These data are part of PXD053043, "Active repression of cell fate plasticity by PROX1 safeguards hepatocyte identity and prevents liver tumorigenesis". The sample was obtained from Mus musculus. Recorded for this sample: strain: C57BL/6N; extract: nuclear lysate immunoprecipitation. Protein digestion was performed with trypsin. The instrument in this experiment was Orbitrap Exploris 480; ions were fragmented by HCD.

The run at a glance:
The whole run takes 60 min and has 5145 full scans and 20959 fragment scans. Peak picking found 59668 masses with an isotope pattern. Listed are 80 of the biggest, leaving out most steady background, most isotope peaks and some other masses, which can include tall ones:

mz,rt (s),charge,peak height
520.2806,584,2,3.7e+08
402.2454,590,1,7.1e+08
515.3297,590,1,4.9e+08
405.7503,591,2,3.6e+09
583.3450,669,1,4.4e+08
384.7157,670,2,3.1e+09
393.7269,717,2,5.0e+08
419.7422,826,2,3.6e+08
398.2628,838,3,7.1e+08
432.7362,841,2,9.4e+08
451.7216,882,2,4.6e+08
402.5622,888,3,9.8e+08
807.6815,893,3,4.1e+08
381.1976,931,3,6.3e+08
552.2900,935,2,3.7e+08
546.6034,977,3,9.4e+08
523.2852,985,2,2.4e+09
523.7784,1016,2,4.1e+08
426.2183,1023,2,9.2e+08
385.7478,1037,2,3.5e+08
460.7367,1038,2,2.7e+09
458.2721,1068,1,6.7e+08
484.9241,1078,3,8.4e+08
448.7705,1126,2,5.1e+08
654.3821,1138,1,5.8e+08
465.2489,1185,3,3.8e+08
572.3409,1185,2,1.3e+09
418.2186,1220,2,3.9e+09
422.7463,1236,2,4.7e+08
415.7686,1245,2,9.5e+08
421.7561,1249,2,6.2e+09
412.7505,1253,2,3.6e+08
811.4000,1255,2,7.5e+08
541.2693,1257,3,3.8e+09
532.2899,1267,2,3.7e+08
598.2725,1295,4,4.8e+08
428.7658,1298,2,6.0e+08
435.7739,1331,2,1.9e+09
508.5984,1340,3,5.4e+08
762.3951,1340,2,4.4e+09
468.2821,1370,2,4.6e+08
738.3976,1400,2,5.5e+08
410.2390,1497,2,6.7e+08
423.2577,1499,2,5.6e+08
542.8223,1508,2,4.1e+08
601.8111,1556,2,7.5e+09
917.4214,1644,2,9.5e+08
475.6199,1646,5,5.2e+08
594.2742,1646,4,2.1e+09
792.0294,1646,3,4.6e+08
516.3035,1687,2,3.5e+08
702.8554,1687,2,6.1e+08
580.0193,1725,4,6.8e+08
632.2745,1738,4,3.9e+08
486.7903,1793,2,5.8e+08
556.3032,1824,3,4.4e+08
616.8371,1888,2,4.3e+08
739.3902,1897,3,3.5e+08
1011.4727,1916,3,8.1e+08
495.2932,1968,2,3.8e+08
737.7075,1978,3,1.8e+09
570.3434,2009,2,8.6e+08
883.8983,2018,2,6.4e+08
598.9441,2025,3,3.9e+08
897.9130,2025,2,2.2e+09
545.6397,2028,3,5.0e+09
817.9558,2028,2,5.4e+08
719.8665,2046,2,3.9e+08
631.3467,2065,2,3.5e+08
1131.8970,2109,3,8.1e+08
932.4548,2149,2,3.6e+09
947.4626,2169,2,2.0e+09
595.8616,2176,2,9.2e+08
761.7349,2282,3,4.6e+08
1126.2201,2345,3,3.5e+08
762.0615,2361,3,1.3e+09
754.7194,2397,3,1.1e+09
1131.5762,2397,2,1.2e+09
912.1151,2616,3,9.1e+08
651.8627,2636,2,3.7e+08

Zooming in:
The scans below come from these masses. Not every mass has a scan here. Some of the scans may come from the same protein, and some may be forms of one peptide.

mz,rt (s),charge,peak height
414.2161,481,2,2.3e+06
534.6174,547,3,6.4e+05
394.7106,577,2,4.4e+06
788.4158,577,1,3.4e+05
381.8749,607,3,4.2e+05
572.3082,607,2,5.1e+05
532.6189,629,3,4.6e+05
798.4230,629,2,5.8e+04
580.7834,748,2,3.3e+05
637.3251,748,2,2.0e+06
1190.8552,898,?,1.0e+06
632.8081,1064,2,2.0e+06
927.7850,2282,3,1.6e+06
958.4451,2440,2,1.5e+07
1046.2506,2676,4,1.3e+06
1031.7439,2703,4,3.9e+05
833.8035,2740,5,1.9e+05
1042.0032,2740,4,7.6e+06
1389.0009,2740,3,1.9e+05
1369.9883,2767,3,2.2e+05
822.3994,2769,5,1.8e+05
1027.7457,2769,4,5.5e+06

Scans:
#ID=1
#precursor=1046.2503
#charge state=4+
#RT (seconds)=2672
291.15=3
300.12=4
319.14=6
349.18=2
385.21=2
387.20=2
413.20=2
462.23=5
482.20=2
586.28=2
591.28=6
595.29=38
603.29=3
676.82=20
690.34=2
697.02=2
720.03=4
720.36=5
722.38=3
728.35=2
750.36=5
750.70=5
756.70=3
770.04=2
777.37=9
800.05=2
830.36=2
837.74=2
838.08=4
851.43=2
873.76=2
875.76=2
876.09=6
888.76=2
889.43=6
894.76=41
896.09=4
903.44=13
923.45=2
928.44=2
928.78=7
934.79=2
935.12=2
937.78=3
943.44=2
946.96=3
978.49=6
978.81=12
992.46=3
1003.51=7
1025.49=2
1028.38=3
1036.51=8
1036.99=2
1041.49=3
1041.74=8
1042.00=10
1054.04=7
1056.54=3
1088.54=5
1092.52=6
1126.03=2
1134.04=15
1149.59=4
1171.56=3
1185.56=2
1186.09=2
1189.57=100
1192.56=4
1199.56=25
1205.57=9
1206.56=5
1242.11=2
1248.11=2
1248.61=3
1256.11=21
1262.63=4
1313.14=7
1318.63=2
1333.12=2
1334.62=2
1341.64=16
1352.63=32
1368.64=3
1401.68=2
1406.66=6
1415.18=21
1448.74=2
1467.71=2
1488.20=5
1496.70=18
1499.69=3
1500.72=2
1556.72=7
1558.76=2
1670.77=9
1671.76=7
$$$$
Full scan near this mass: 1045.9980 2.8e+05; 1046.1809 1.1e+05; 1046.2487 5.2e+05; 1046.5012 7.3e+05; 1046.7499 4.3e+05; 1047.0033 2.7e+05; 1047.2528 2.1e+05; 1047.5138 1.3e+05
Hits:
1) VYTM(ox)GPPREELSSRSVSLTC(cam)MINGFYPSDISVEWEK at M+1, probability 65%
2) VYTMGP(ox)PREELSSRSVSLTC(cam)MINGFYPSDISVEWEK at M+1, probability 10%
3) VYTMGPP(ox)REELSSRSVSLTC(cam)MINGFYPSDISVEWEK at M+1, probability 10%
Explained peaks (best match): internal-PSD = 300.12 | internal-NGF = 319.14 | internal-PSDI = 413.20 | y3 = 462.23 | internal-NGFY = 482.20 | y10-H2O 2+ = 586.28 | y4 = 591.28 | y10 2+ = 595.29 | y11 2+ = 676.82 | y5 = 690.34 | internal-PPREEL = 722.38 | y12 2+ = 750.36 | y6 = 777.37 | b21 3+ = 800.05 | b22 3+ = 837.74 | b22 3+ M+1 = 838.08 | b23 3+ = 875.76 | b23 3+ M+1 = 876.09 | b24 3+ = 894.76 | b16 2+ = 903.44 | b17 2+ = 946.96 | b18 2+ = 1003.51 | precursor-H2O 4+ = 1041.49 | precursor-NH3 4+ = 1041.74 | precursor-NH3 4+ M+1 = 1042.00 | b19 2+ = 1054.04 | y9 = 1092.52 | b20 2+ = 1134.04 | y10-H2O = 1171.56 | y10 = 1189.57 | b21 2+ = 1199.56 | b22 2+ = 1256.11 | b23 2+ = 1313.14 | b24-NH3 2+ = 1333.12 | y11-H2O = 1334.62 | b24 2+ = 1341.64 | y11 = 1352.63 | b25-NH3 2+ = 1406.66 | b25 2+ = 1415.18 | b26-NH3 2+ = 1488.20 | b26 2+ = 1496.70 | y12 = 1499.69 | y13 = 1556.72 | y27-H2O 2+ = 1558.76 | y14 = 1670.77

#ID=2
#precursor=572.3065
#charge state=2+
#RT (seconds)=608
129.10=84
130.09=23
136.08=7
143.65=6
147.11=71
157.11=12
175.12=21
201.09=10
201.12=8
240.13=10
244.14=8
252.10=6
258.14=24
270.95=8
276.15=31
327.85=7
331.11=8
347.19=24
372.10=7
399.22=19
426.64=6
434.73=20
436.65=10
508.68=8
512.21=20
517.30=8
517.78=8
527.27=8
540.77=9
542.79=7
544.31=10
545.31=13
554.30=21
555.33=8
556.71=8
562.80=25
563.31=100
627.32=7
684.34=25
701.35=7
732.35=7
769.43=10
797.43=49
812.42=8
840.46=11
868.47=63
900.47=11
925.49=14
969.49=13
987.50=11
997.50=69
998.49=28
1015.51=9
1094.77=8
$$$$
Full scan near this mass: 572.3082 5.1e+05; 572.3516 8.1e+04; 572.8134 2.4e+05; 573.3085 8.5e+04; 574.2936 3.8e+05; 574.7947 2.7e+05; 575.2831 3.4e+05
Hits:
1) RSPGTGAGLAEK, probability 99%
Explained peaks: y1-H2O = 129.10 | y1-NH3 = 130.09 | y1 = 147.11 | internal-AE = 201.09 | b2 = 244.14 | y2-H2O = 258.14 | y2 = 276.15 | y3 = 347.19 | b9 2+ = 399.22 | b10 2+ = 434.73 | y5 = 517.30 | precursor-H2O 2+ = 563.31 | b7 = 627.32 | b8 = 684.34 | a9 = 769.43 | b9 = 797.43 | a10 = 840.46 | b10 = 868.47 | y10 = 900.47 | y11-H2O = 969.49 | y11 = 987.50 | b11 = 997.50

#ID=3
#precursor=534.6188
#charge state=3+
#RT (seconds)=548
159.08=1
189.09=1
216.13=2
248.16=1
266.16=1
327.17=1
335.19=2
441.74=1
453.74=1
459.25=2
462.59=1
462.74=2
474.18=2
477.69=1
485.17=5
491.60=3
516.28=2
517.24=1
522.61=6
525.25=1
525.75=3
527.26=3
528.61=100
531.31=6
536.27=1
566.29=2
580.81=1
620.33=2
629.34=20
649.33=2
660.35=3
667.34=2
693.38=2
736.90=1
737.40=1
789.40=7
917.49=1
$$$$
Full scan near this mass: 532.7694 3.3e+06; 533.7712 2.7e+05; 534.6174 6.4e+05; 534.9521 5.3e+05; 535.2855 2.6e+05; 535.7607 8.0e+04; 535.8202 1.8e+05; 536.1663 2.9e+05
Hits:
1) ESKPAATKEEPVSTK, probability 99%
Explained peaks: a2 = 189.09 | internal-SK = 216.13 | y2 = 248.16 | y5 2+ = 266.16 | b3-H2O = 327.17 | y3 = 335.19 | y8 2+ = 459.25 | y13 3+ = 462.59 | b9-H2O 2+ = 462.74 | y14 3+ = 491.60 | b10-H2O 2+ = 527.26 | precursor-H2O 3+ = 528.61 | y5 = 531.31 | b10 2+ = 536.27 | b6-H2O = 566.29 | y11 2+ = 580.81 | y12-H2O 2+ = 620.33 | y12 2+ = 629.34 | y6 = 660.35 | b7-H2O = 667.34 | y13 2+ = 693.38 | y14 2+ = 736.90 | y7 = 789.40 | y8 = 917.49

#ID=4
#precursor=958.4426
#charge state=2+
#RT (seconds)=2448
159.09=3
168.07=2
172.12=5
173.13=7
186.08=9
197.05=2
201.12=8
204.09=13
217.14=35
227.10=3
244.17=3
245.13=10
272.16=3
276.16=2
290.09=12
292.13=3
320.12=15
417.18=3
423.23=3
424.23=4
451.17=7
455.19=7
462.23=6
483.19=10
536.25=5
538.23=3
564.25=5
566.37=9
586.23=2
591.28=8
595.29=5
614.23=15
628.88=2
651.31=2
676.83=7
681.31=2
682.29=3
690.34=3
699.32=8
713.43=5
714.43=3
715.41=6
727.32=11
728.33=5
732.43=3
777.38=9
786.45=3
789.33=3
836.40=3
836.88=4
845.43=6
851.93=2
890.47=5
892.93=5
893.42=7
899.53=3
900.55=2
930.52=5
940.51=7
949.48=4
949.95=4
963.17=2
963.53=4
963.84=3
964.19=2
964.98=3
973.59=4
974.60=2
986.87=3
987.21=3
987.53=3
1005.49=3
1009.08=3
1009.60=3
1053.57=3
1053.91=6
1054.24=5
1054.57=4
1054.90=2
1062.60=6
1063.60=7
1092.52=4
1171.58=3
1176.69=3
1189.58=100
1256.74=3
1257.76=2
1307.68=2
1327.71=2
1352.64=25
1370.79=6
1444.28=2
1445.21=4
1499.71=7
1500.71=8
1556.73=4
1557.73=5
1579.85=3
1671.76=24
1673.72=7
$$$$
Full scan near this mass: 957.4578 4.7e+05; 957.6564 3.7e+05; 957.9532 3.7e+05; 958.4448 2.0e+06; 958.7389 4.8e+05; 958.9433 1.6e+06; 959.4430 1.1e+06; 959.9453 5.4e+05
Hits: unidentified

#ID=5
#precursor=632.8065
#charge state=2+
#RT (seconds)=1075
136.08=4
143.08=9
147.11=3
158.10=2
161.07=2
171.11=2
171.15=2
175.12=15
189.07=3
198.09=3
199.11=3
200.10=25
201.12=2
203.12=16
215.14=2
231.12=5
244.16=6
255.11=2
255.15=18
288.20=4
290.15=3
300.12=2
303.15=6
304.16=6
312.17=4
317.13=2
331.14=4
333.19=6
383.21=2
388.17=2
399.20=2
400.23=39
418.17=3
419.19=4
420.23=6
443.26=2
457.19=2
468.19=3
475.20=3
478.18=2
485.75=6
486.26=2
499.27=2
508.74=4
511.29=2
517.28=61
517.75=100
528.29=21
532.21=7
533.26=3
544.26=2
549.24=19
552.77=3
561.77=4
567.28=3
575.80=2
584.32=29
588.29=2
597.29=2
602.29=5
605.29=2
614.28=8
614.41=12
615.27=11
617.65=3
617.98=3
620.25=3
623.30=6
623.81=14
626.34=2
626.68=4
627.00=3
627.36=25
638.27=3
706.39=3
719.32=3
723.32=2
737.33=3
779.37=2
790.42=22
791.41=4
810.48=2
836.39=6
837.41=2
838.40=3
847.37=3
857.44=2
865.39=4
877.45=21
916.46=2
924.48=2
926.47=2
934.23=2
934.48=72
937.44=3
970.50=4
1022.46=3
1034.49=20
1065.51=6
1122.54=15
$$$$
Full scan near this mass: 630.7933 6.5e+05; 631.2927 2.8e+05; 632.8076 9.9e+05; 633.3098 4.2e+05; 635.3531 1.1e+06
Hits:
1) AAGMGSYVQPQR, probability 99%
Explained peaks: imm(Y) = 136.08 | b2 = 143.08 | internal-GM-CO = 161.07 | y1 = 175.12 | internal-GM = 189.07 | b3 = 200.10 | a4 = 303.15 | internal-AGMG = 317.13 | b4 = 331.14 | y3-NH3 = 383.21 | b5 = 388.17 | y3 = 400.23 | b6-H2O = 457.19 | b6 = 475.20 | y4 = 528.29 | y9 2+ = 533.26 | y10-H2O 2+ = 552.77 | y10 2+ = 561.77 | y11-H2O 2+ = 588.29 | y11 2+ = 597.29 | b7-H2O = 620.25 | precursor-H2O 2+ = 623.81 | y5 = 627.36 | b7 = 638.27 | b8-H2O = 719.32 | b8 = 737.33 | y6 = 790.42 | b9-H2O = 847.37 | b9 = 865.39 | y7 = 877.45 | y8-H2O = 916.46 | y8 = 934.48 | y9 = 1065.51 | y10 = 1122.54

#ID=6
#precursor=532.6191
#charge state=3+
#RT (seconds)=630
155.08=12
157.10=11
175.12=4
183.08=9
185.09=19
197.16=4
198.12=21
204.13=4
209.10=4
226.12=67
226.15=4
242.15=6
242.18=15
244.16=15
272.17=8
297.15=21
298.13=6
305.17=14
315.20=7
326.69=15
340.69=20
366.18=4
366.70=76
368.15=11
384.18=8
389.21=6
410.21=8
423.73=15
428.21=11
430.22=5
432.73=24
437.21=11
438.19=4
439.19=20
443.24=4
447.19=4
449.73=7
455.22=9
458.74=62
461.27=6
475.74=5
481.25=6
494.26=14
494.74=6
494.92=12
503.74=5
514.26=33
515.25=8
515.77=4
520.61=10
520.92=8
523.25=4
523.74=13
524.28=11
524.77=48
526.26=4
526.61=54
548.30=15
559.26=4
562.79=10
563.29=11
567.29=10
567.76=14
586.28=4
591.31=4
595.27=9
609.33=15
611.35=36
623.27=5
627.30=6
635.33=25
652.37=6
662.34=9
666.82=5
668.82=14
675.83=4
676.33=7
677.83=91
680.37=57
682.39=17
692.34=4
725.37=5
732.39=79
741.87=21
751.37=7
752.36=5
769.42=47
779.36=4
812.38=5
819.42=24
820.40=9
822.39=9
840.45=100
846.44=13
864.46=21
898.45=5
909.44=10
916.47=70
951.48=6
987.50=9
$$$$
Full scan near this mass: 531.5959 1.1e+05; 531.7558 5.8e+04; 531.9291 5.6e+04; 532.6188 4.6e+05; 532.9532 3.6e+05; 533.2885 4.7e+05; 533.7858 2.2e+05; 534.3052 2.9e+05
Hits:
1) LKTEHAPSPSSGGTVK, probability 99%
Explained peaks: internal-PS-CO = 157.10 | internal-PS = 185.09 | internal-HA = 209.10 | b2 = 242.18 | b5 2+ = 305.17 | b6 2+ = 340.69 | y8 2+ = 366.70 | b7 2+ = 389.21 | y9 2+ = 410.21 | b8-H2O 2+ = 423.73 | b8 2+ = 432.73 | internal-TEHA = 439.19 | y10-H2O 2+ = 449.73 | y10 2+ = 458.74 | y5 = 461.27 | b9 2+ = 481.25 | y11 2+ = 494.26 | y15 3+ = 494.92 | b10-H2O 2+ = 515.77 | b10 2+ = 524.77 | precursor-H2O 3+ = 526.61 | y6 = 548.30 | y12 2+ = 562.79 | y12 2+ M+1 = 563.29 | b5 = 609.33 | y13 2+ = 627.30 | y7 = 635.33 | y14-H2O 2+ = 668.82 | b14 2+ = 675.83 | y14 2+ = 677.83 | b6 = 680.37 | b15 2+ = 725.37 | y8 = 732.39 | y15 2+ = 741.87 | y9 = 819.42 | b8-H2O = 846.44 | b8 = 864.46 | y10 = 916.47 | y11 = 987.50

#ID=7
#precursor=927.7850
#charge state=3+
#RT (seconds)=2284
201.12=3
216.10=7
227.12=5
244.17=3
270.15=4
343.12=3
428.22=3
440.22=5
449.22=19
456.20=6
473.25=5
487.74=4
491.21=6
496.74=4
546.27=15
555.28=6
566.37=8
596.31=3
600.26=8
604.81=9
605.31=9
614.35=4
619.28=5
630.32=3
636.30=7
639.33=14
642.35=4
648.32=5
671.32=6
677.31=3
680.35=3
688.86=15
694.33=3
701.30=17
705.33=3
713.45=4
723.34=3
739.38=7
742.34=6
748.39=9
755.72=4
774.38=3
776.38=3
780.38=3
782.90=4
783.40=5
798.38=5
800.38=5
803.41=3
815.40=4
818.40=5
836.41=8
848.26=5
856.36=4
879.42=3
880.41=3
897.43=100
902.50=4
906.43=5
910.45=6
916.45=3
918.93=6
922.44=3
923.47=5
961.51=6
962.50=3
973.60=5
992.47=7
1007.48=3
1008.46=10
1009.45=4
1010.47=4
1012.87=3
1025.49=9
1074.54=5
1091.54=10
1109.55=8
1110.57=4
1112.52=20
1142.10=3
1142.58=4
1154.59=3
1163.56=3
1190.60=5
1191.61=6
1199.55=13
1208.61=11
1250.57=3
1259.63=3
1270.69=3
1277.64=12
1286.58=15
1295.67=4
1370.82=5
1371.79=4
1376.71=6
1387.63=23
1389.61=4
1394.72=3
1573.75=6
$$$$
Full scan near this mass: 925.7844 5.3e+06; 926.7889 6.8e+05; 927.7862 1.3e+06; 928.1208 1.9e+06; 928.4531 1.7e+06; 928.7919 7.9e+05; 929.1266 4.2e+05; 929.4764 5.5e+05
Hits:
1) QSSGLYSLSSVVSVTSSSQPVTC(cam)NVAH, probability 99%
Explained peaks: internal-SL = 201.12 | b2 = 216.10 | y2 = 227.12 | b4-NH3 = 343.12 | y4 = 440.22 | y8 2+ = 449.22 | b5-NH3 = 456.20 | y5 = 600.26 | b6-NH3 = 619.28 | b6 = 636.30 | internal-PVTC(cam)NV = 671.32 | y13 2+ = 694.33 | y6 = 701.30 | b7-H2O = 705.33 | b7 = 723.34 | y7 = 800.38 | b8-H2O = 818.40 | b8 = 836.41 | y8-H2O = 879.42 | y8-NH3 = 880.41 | y8 = 897.43 | b9-NH3 = 906.43 | b10-H2O = 992.47 | y9-H2O = 1007.48 | y9-NH3 = 1008.46 | b10 = 1010.47 | y9 = 1025.49 | b11-H2O = 1091.54 | b11 = 1109.55 | y10 = 1112.52 | b12-H2O = 1190.60 | b12-NH3 = 1191.61 | y11 = 1199.55 | b12 = 1208.61 | b13-H2O = 1277.64 | y12 = 1286.58 | b13 = 1295.67 | b14-H2O = 1376.71 | y13 = 1387.63 | b14 = 1394.72 | y15 = 1573.75

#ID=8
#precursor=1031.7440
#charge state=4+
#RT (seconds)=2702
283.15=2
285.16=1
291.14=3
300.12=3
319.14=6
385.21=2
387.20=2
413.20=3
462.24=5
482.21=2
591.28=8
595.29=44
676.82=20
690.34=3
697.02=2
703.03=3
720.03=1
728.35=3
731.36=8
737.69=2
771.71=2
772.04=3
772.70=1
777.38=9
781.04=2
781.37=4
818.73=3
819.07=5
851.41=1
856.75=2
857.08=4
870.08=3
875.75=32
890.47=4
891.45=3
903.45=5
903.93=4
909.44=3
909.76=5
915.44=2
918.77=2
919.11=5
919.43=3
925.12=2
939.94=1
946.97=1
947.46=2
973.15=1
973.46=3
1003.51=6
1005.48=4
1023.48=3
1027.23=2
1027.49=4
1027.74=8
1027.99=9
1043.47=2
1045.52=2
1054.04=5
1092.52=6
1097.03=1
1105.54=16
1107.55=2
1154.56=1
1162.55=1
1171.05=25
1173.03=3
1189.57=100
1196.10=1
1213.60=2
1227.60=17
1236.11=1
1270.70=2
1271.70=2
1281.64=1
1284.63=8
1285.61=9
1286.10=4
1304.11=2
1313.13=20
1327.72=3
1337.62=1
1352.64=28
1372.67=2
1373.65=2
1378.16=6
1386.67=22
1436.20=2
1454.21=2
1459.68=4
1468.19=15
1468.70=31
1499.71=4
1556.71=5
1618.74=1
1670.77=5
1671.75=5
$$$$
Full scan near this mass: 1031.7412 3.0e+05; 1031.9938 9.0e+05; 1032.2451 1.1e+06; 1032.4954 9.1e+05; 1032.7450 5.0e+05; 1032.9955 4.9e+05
Hits:
1) VYTM(ox)GPPREELSSRSVSLTCMINGFYPSDISVEWEK, probability 70%
2) VYTMGPP(ox)REELSSRSVSLTCMINGFYPSDISVEWEK, probability 15%
3) VYTMGP(ox)PREELSSRSVSLTCMINGFYPSDISVEWEK, probability 15%
Explained peaks (best match): internal-ING = 285.16 | internal-PSD = 300.12 | internal-NGF = 319.14 | internal-PSDI = 413.20 | y3 = 462.24 | y4 = 591.28 | y10 2+ = 595.29 | y11 2+ = 676.82 | y5 = 690.34 | b19 3+ = 703.03 | y6 = 777.38 | b21 3+ = 781.04 | b21 3+ M+1 = 781.37 | b22 3+ = 818.73 | b22 3+ M+1 = 819.07 | b23 3+ = 856.75 | b23 3+ M+1 = 857.08 | b24 3+ = 875.75 | y7 = 890.47 | b16 2+ = 903.45 | b17 2+ = 946.97 | b17 2+ M+1 = 947.46 | b18 2+ = 1003.51 | y8 = 1005.48 | precursor-H2O 4+ = 1027.23 | precursor-NH3 4+ = 1027.49 | precursor-NH3 4+ M+1 = 1027.74 | precursor-NH3 4+ M+2 = 1027.99 | b19-NH3 2+ = 1045.52 | b19 2+ = 1054.04 | y9 = 1092.52 | b20-NH3 2+ = 1097.03 | b20 2+ = 1105.54 | b21-NH3 2+ = 1162.55 | b21 2+ = 1171.05 | y10 = 1189.57 | b22 2+ = 1227.60 | b23 2+ = 1284.63 | b24-H2O 2+ = 1304.11 | b24 2+ = 1313.13 | y11 = 1352.64 | b25-NH3 2+ = 1378.16 | b25 2+ = 1386.67 | b26-NH3 2+ = 1459.68 | b26 2+ = 1468.19 | b26 2+ M+1 = 1468.70 | y12 = 1499.71 | y13 = 1556.71 | y14 = 1670.77

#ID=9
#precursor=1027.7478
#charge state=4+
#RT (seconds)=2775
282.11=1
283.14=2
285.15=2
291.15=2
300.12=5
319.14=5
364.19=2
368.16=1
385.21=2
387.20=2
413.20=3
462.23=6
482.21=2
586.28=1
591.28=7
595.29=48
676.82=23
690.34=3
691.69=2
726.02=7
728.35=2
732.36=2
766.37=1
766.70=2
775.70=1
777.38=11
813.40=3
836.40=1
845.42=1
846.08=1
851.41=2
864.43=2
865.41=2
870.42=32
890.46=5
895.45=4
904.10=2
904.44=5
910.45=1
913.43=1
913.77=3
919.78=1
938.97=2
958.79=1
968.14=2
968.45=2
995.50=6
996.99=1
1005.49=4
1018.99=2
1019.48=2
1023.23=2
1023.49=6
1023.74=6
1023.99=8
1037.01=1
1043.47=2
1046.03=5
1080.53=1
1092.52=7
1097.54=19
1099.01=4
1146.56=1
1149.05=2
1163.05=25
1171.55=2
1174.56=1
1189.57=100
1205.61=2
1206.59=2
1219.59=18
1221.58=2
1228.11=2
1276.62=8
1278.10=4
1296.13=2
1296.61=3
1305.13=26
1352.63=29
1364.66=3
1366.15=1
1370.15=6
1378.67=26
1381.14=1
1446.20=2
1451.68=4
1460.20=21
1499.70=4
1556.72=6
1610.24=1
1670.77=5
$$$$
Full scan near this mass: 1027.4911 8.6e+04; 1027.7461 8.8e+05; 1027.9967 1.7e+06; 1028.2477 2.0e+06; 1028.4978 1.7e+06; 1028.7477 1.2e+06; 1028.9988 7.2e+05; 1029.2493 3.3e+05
Hits:
1) VYTMGPPREELSSRSVSLTCMINGFYPSDISVEWEK, probability 99%
Explained peaks: internal-PSD-H2O = 282.11 | internal-ING = 285.15 | internal-PSD = 300.12 | internal-NGF = 319.14 | b3 = 364.19 | internal-GFY = 368.16 | internal-PSDI = 413.20 | y3 = 462.23 | y10-H2O 2+ = 586.28 | y4 = 591.28 | y10 2+ = 595.29 | y11 2+ = 676.82 | y5 = 690.34 | b7-H2O = 728.35 | b21 3+ = 775.70 | y6 = 777.38 | b22 3+ = 813.40 | b23 3+ = 851.41 | b24 3+ = 870.42 | y7 = 890.46 | b16 2+ = 895.45 | b17 2+ = 938.97 | b18 2+ = 995.50 | y8 = 1005.49 | precursor-H2O 4+ = 1023.23 | precursor-NH3 4+ = 1023.49 | precursor-NH3 4+ M+1 = 1023.74 | precursor-NH3 4+ M+2 = 1023.99 | b19-H2O 2+ = 1037.01 | b19 2+ = 1046.03 | y9 = 1092.52 | b20 2+ = 1097.54 | b21 2+ = 1163.05 | y10 = 1189.57 | b22 2+ = 1219.59 | b23 2+ = 1276.62 | b24-H2O 2+ = 1296.13 | b24-NH3 2+ = 1296.61 | b24 2+ = 1305.13 | y11 = 1352.63 | y24-NH3 2+ = 1366.15 | b25-NH3 2+ = 1370.15 | b25 2+ = 1378.67 | b26-NH3 2+ = 1451.68 | b26 2+ = 1460.20 | y12 = 1499.70 | y13 = 1556.72 | y14 = 1670.77

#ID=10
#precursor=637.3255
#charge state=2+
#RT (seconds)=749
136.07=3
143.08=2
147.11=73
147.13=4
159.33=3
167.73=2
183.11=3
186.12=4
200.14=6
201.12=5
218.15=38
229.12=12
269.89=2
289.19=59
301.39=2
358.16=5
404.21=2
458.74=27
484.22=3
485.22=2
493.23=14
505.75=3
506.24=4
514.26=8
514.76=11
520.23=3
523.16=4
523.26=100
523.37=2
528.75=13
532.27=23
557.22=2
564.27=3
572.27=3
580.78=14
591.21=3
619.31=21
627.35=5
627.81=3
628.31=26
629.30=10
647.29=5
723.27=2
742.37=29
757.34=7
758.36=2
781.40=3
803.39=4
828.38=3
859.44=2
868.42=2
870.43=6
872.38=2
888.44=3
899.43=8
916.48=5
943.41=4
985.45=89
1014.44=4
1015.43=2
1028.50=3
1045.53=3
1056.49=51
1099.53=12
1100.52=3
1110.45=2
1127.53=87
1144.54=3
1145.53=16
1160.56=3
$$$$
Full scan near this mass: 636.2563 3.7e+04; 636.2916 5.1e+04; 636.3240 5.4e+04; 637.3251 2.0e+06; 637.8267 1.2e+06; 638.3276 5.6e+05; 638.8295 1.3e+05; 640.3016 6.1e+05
Hits:
1) LDELRDQDAAK, probability 99%
Explained peaks: internal-AA = 143.08 | y1 = 147.11 | y2-H2O = 200.14 | a2 = 201.12 | y2 = 218.15 | b2 = 229.12 | y3 = 289.19 | b3 = 358.16 | y4 = 404.21 | y8 2+ = 458.74 | b8-H2O 2+ = 484.22 | b8 2+ = 493.23 | y5-H2O = 514.26 | y9-NH3 2+ = 514.76 | b9-NH3 2+ = 520.23 | y9 2+ = 523.26 | b9 2+ = 528.75 | y5 = 532.27 | b10 2+ = 564.27 | y10 2+ = 580.78 | b5 = 627.35 | precursor-H2O 2+ = 628.31 | y6 = 647.29 | b6 = 742.37 | y7 = 803.39 | b7 = 870.43 | y8 = 916.48 | b8 = 985.45 | y9-NH3 = 1028.50 | y9 = 1045.53 | b9 = 1056.49 | a10 = 1099.53 | b10 = 1127.53

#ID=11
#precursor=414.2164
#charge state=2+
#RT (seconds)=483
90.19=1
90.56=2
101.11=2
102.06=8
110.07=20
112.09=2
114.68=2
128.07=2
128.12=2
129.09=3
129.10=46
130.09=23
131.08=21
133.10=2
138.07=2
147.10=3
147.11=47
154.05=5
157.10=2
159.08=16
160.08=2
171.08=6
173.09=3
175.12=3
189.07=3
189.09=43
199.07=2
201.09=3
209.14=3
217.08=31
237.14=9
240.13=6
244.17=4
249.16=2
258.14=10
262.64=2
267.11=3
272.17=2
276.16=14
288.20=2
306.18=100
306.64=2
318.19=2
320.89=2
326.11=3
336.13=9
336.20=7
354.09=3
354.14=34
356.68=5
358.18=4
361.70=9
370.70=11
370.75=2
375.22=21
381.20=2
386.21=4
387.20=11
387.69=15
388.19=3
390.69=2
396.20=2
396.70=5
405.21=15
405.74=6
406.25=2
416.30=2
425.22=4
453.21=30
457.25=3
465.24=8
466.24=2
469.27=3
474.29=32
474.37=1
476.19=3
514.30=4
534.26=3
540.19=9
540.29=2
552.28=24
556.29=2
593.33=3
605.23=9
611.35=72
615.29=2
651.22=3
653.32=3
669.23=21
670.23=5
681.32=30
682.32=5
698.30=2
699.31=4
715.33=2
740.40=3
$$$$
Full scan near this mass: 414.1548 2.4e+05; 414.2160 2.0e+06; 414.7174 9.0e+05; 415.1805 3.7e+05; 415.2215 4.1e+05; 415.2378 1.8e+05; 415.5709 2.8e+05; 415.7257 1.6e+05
Hits:
1) SEHVVEK, probability 99%
Explained peaks: imm(K) = 101.11 | imm(E) = 102.06 | imm(H) = 110.07 | y1-H2O = 129.10 | y1-NH3 = 130.09 | y1 = 147.11 | a2 = 189.09 | b2-H2O = 199.07 | internal-HV-CO = 209.14 | b2 = 217.08 | internal-HV = 237.14 | y2-H2O = 258.14 | internal-EH = 267.11 | y2 = 276.16 | y5 2+ = 306.18 | b3-H2O = 336.13 | internal-HVV = 336.20 | b3 = 354.14 | y6-H2O 2+ = 361.70 | y6 2+ = 370.70 | y3 = 375.22 | precursor-H2O 2+ = 405.21 | a4 = 425.22 | b4 = 453.21 | internal-EHVV = 465.24 | y4 = 474.29 | b5-H2O = 534.26 | b5 = 552.28 | y5 = 611.35 | b6 = 681.32 | y6 = 740.40

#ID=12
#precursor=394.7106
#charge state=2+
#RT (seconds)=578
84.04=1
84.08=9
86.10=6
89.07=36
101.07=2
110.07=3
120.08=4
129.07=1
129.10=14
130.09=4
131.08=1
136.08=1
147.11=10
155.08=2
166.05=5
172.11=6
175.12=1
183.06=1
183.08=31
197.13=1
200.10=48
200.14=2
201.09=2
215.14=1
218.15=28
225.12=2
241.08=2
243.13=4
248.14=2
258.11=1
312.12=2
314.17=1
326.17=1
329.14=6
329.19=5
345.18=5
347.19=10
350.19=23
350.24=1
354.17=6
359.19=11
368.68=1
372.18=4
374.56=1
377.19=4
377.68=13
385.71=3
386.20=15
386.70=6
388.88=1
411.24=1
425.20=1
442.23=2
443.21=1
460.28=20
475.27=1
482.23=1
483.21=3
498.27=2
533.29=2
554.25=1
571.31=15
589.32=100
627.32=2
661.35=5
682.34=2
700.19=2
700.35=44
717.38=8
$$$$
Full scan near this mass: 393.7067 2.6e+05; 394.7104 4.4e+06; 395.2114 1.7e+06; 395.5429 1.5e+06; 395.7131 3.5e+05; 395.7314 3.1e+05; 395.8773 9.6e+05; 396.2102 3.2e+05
Hits:
1) AQELEAK, probability 99%
Explained peaks: imm(E-H2O) = 84.04 | imm(K-NH3) = 84.08 | imm(L/I) = 86.10 | imm(Q) = 101.07 | y1-H2O = 129.10 | y1-NH3 = 130.09 | y1 = 147.11 | a2 = 172.11 | b2-NH3 = 183.08 | b2 = 200.10 | y2-H2O = 200.14 | internal-EA = 201.09 | internal-EL-CO = 215.14 | y2 = 218.15 | internal-EL-H2O = 225.12 | internal-EL = 243.13 | internal-QE = 258.11 | b3-NH3 = 312.12 | y3 = 347.19 | y6-H2O 2+ = 350.19 | internal-ELE-H2O = 354.17 | y6 2+ = 359.19 | internal-ELE = 372.18 | precursor-H2O 2+ = 385.71 | precursor-NH3 2+ = 386.20 | b4-NH3 = 425.20 | b4 = 442.23 | internal-ELEA = 443.21 | y4 = 460.28 | y5-H2O = 571.31 | y5 = 589.32 | y6-NH3 = 700.35 | y6 = 717.38

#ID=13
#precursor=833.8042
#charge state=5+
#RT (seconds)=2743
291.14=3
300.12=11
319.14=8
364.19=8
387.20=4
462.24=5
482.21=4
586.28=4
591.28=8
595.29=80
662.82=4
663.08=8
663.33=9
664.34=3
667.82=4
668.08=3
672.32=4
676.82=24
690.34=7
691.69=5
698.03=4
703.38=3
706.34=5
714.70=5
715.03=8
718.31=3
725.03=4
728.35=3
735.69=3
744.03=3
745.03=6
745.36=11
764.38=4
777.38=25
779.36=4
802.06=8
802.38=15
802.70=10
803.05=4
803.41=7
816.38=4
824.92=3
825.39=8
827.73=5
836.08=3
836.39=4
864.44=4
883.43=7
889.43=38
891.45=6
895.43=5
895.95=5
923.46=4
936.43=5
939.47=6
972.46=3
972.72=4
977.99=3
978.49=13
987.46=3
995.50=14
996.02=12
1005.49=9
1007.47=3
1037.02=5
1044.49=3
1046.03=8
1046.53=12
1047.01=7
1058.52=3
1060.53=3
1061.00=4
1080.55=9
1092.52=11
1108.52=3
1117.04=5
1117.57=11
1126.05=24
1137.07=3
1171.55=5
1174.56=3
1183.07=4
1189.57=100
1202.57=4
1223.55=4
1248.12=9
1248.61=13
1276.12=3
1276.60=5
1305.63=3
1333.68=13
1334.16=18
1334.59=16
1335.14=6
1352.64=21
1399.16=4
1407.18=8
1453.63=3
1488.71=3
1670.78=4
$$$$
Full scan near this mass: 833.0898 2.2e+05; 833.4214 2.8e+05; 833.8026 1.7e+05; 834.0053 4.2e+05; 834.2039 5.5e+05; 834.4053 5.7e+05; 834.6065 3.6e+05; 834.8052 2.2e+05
Relative to scan 9, this peptide measures about 57.02 Da heavier. Shared peaks include scan 9's y6, y8, y9, y10, y10 2+, y11, y11 2+ and y14. Shifted by that mass, divided by the ion's charge: that scan's b20 2+ to 1126.05, b22 2+ to 1248.12, b24 3+ to 889.43, b25 2+ to 1407.18, b26 2+ to 1488.71.
Hits:
1) VYTMGPPREELSSRSVSLTC(cam)MINGFYPSDISVEWEK, probability 90%
Explained peaks: internal-PSD = 300.12 | internal-NGF = 319.14 | b3 = 364.19 | y3 = 462.24 | internal-NGFY = 482.21 | y10-H2O 2+ = 586.28 | y4 = 591.28 | y10 2+ = 595.29 | y11-H2O 2+ = 667.82 | b12-NH3 2+ = 672.32 | y11 2+ = 676.82 | y5 = 690.34 | b7-H2O = 728.35 | y6 = 777.38 | y15-H2O 2+ = 883.43 | b24 3+ = 889.43 | b18 2+ = 995.50 | y8 = 1005.49 | b19-H2O 2+ = 1037.02 | b19 2+ = 1046.03 | b19 2+ M+1 = 1046.53 | y9 = 1092.52 | b20-H2O 2+ = 1117.04 | b20 2+ = 1126.05 | y10-H2O = 1171.55 | b21-NH3 2+ = 1183.07 | y10 = 1189.57 | b22 2+ = 1248.12 | y11 = 1352.64 | b25 2+ = 1407.18 | b26 2+ = 1488.71 | y14 = 1670.78

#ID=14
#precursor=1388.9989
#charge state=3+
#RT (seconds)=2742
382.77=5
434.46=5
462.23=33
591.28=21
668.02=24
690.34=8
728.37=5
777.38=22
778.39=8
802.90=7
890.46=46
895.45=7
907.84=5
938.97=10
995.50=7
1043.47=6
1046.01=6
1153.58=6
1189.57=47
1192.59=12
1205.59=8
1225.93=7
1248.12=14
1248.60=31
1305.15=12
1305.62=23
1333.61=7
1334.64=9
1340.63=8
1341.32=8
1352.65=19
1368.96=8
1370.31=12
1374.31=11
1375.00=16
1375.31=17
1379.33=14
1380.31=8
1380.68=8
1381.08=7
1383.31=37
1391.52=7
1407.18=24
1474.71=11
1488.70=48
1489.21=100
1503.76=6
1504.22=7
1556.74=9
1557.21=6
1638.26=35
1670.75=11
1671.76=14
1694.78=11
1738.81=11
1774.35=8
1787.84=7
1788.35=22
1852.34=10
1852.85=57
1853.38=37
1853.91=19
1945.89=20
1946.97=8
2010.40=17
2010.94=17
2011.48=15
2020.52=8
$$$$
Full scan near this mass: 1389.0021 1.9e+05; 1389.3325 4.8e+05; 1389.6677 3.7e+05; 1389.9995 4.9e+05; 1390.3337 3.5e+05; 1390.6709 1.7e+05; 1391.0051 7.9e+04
Same neutral mass as scan 13, at another charge and at about the same time. The peaks in common include that scan's b26 2+, y3, y4, y5, y6, y10, y11 and y14.
Hits:
1) VYTMGPPREELSSRSVSLTC(cam)MINGFYPSDISVEWEK, probability 90%
Explained peaks: y3 = 462.23 | y4 = 591.28 | y5 = 690.34 | y6 = 777.38 | y7 = 890.46 | b16 2+ = 895.45 | b17 2+ = 938.97 | b18 2+ = 995.50 | b19 2+ = 1046.01 | y10 = 1189.57 | b22 2+ = 1248.12 | b23 2+ = 1305.15 | y11-H2O = 1334.64 | y11 = 1352.65 | precursor-NH3 3+ = 1383.31 | b25 2+ = 1407.18 | b26 2+ = 1488.70 | b26 2+ M+1 = 1489.21 | y13 = 1556.74 | b29 2+ = 1638.26 | y14 = 1670.75 | y14 M+1 = 1671.76 | b30 2+ = 1694.78 | b32 2+ = 1787.84 | b32 2+ M+1 = 1788.35 | b33 2+ = 1852.34

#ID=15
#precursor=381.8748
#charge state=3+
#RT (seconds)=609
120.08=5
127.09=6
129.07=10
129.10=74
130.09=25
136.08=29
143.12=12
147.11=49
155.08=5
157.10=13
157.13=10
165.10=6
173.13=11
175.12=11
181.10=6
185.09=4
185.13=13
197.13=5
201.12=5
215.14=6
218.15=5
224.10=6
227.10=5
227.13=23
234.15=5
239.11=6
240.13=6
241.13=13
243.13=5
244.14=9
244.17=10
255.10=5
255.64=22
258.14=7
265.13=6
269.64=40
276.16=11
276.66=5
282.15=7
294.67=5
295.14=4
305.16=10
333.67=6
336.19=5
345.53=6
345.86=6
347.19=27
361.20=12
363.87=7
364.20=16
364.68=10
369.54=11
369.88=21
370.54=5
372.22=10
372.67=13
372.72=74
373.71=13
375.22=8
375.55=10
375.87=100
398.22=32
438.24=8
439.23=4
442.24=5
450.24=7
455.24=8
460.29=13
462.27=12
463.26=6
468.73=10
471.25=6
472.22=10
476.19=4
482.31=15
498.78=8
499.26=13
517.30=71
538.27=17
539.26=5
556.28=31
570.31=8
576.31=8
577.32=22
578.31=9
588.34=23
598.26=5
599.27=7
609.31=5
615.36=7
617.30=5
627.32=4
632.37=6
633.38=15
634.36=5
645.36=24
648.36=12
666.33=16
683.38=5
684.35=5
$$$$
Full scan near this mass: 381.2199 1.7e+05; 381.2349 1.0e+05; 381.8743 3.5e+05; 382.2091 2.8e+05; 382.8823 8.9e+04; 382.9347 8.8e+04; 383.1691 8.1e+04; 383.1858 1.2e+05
The same neutral mass as scan 2, at another charge and at about the same time. The peaks in common include that scan's b2, b7, b8, y1, y2, y3 and y5.
Hits:
1) RSPGTGAGLAEK, probability 99%
Explained peaks: internal-PG-CO = 127.09 | internal-GA = 129.07 | y1-H2O = 129.10 | y1-NH3 = 130.09 | y1 = 147.11 | internal-PG = 155.08 | internal-LA-CO = 157.13 | internal-SP = 185.09 | internal-LA = 185.13 | b5-H2O 2+ = 241.13 | b2 = 244.14 | y2-H2O = 258.14 | b6-H2O 2+ = 269.64 | y2 = 276.16 | y6 2+ = 294.67 | b7-H2O 2+ = 305.16 | b8-H2O 2+ = 333.67 | y3 = 347.19 | y8 2+ = 373.71 | precursor-H2O 3+ = 375.87 | b4 = 398.22 | y10-NH3 2+ = 442.24 | b5 = 499.26 | y5 = 517.30 | b6-H2O = 538.27 | b6-NH3 = 539.26 | b6 = 556.28 | y6 = 588.34 | b7-H2O = 609.31 | b7 = 627.32 | y7 = 645.36 | b8-H2O = 666.33 | b8 = 684.35

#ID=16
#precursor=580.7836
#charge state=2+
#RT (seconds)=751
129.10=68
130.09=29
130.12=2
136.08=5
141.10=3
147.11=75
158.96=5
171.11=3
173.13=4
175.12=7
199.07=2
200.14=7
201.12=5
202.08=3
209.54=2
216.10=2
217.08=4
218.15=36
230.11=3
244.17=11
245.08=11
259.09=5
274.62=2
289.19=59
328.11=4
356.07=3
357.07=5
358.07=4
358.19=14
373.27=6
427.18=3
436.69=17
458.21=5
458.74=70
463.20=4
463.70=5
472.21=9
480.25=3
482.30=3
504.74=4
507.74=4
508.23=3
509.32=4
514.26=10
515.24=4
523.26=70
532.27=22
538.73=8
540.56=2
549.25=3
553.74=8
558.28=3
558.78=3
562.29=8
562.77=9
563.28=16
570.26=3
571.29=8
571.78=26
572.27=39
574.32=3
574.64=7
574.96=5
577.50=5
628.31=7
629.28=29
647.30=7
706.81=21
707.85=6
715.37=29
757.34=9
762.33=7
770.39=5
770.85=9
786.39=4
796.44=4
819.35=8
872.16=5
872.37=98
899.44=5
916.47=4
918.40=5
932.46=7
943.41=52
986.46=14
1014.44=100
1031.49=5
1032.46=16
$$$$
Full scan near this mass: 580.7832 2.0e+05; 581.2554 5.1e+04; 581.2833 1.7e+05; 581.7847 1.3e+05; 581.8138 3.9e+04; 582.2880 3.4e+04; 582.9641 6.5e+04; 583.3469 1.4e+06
Against scan 10, this peptide measures about 113.08 Da lighter. The two peak together, so the shorter may have broken off the longer in the ion source. Shared peaks include that scan's y1, y2, y3, y5, y6, y8 2+ and y9 2+. Shifted by that mass: that scan's b3 to 245.08 (b2 here), b5 to 514.26 (b4 here), b6 to 629.28 (b5 here), b7 to 757.34 (b6 here), b8 to 872.37 (b7 here).
Hits:
1) DELRDQDAAK, probability 99%
Explained peaks: y1-H2O = 129.10 | y1-NH3 = 130.09 | y1 = 147.11 | y2-H2O = 200.14 | y2-NH3 = 201.12 | a2 = 217.08 | y2 = 218.15 | b2 = 245.08 | y3 = 289.19 | b7 2+ = 436.69 | y8 2+ = 458.74 | b8-H2O 2+ = 463.20 | b8-NH3 2+ = 463.70 | b8 2+ = 472.21 | b4 = 514.26 | y5-NH3 = 515.24 | y9 2+ = 523.26 | y5 = 532.27 | precursor-H2O 2+ = 571.78 | precursor-NH3 2+ = 572.27 | b5 = 629.28 | y6 = 647.30 | b6 = 757.34 | b7 = 872.37 | b8 = 943.41 | b9 = 1014.44

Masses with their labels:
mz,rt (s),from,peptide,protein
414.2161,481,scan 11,SEHVVEK,Surf6
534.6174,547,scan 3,ESKPAATKEEPVSTK,Cdk13
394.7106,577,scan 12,AQELEAK,Surf6
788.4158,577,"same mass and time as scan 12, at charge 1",AQELEAK,Surf6
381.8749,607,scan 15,RSPGTGAGLAEK,Gjb1
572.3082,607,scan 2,RSPGTGAGLAEK,Gjb1
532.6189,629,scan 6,LKTEHAPSPSSGGTVK,Cdk13
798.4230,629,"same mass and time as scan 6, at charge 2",LKTEHAPSPSSGGTVK,Cdk13
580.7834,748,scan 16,DELRDQDAAK,Surf6
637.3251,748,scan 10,LDELRDQDAAK,Surf6
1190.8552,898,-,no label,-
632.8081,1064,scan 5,AAGMGSYVQPQR,Znf593
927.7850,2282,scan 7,QSSGLYSLSSVVSVTSSSQPVTC(cam)NVAH,-
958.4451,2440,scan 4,no label,-
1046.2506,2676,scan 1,VYTM(ox)GPPREELSSRSVSLTC(cam)MINGFYPSDISVEWEK at M+1 (site uncertain),-
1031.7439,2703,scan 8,VYTM(ox)GPPREELSSRSVSLTCMINGFYPSDISVEWEK (site uncertain),-
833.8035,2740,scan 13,VYTMGPPREELSSRSVSLTC(cam)MINGFYPSDISVEWEK,-
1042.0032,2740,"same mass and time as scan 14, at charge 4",VYTMGPPREELSSRSVSLTC(cam)MINGFYPSDISVEWEK,-
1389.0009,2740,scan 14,VYTMGPPREELSSRSVSLTC(cam)MINGFYPSDISVEWEK,-
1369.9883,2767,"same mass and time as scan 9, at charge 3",VYTMGPPREELSSRSVSLTCMINGFYPSDISVEWEK,-
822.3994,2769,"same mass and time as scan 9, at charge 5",VYTMGPPREELSSRSVSLTCMINGFYPSDISVEWEK,-
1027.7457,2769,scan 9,VYTMGPPREELSSRSVSLTCMINGFYPSDISVEWEK,-

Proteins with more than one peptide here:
- Scans 3 and 6: 2 peptides of Cyclin-dependent kinase 13 (Cdk13, Q69ZA1). These scans cover residues 519-534 and 567-581 of its 1511 residues.
- Scans 10, 11, 12 and 16: 4 peptides of Surfeit locus protein 6 (Surf6, P70279). These scans cover residues 244-261 and 305-311 of its 355 residues.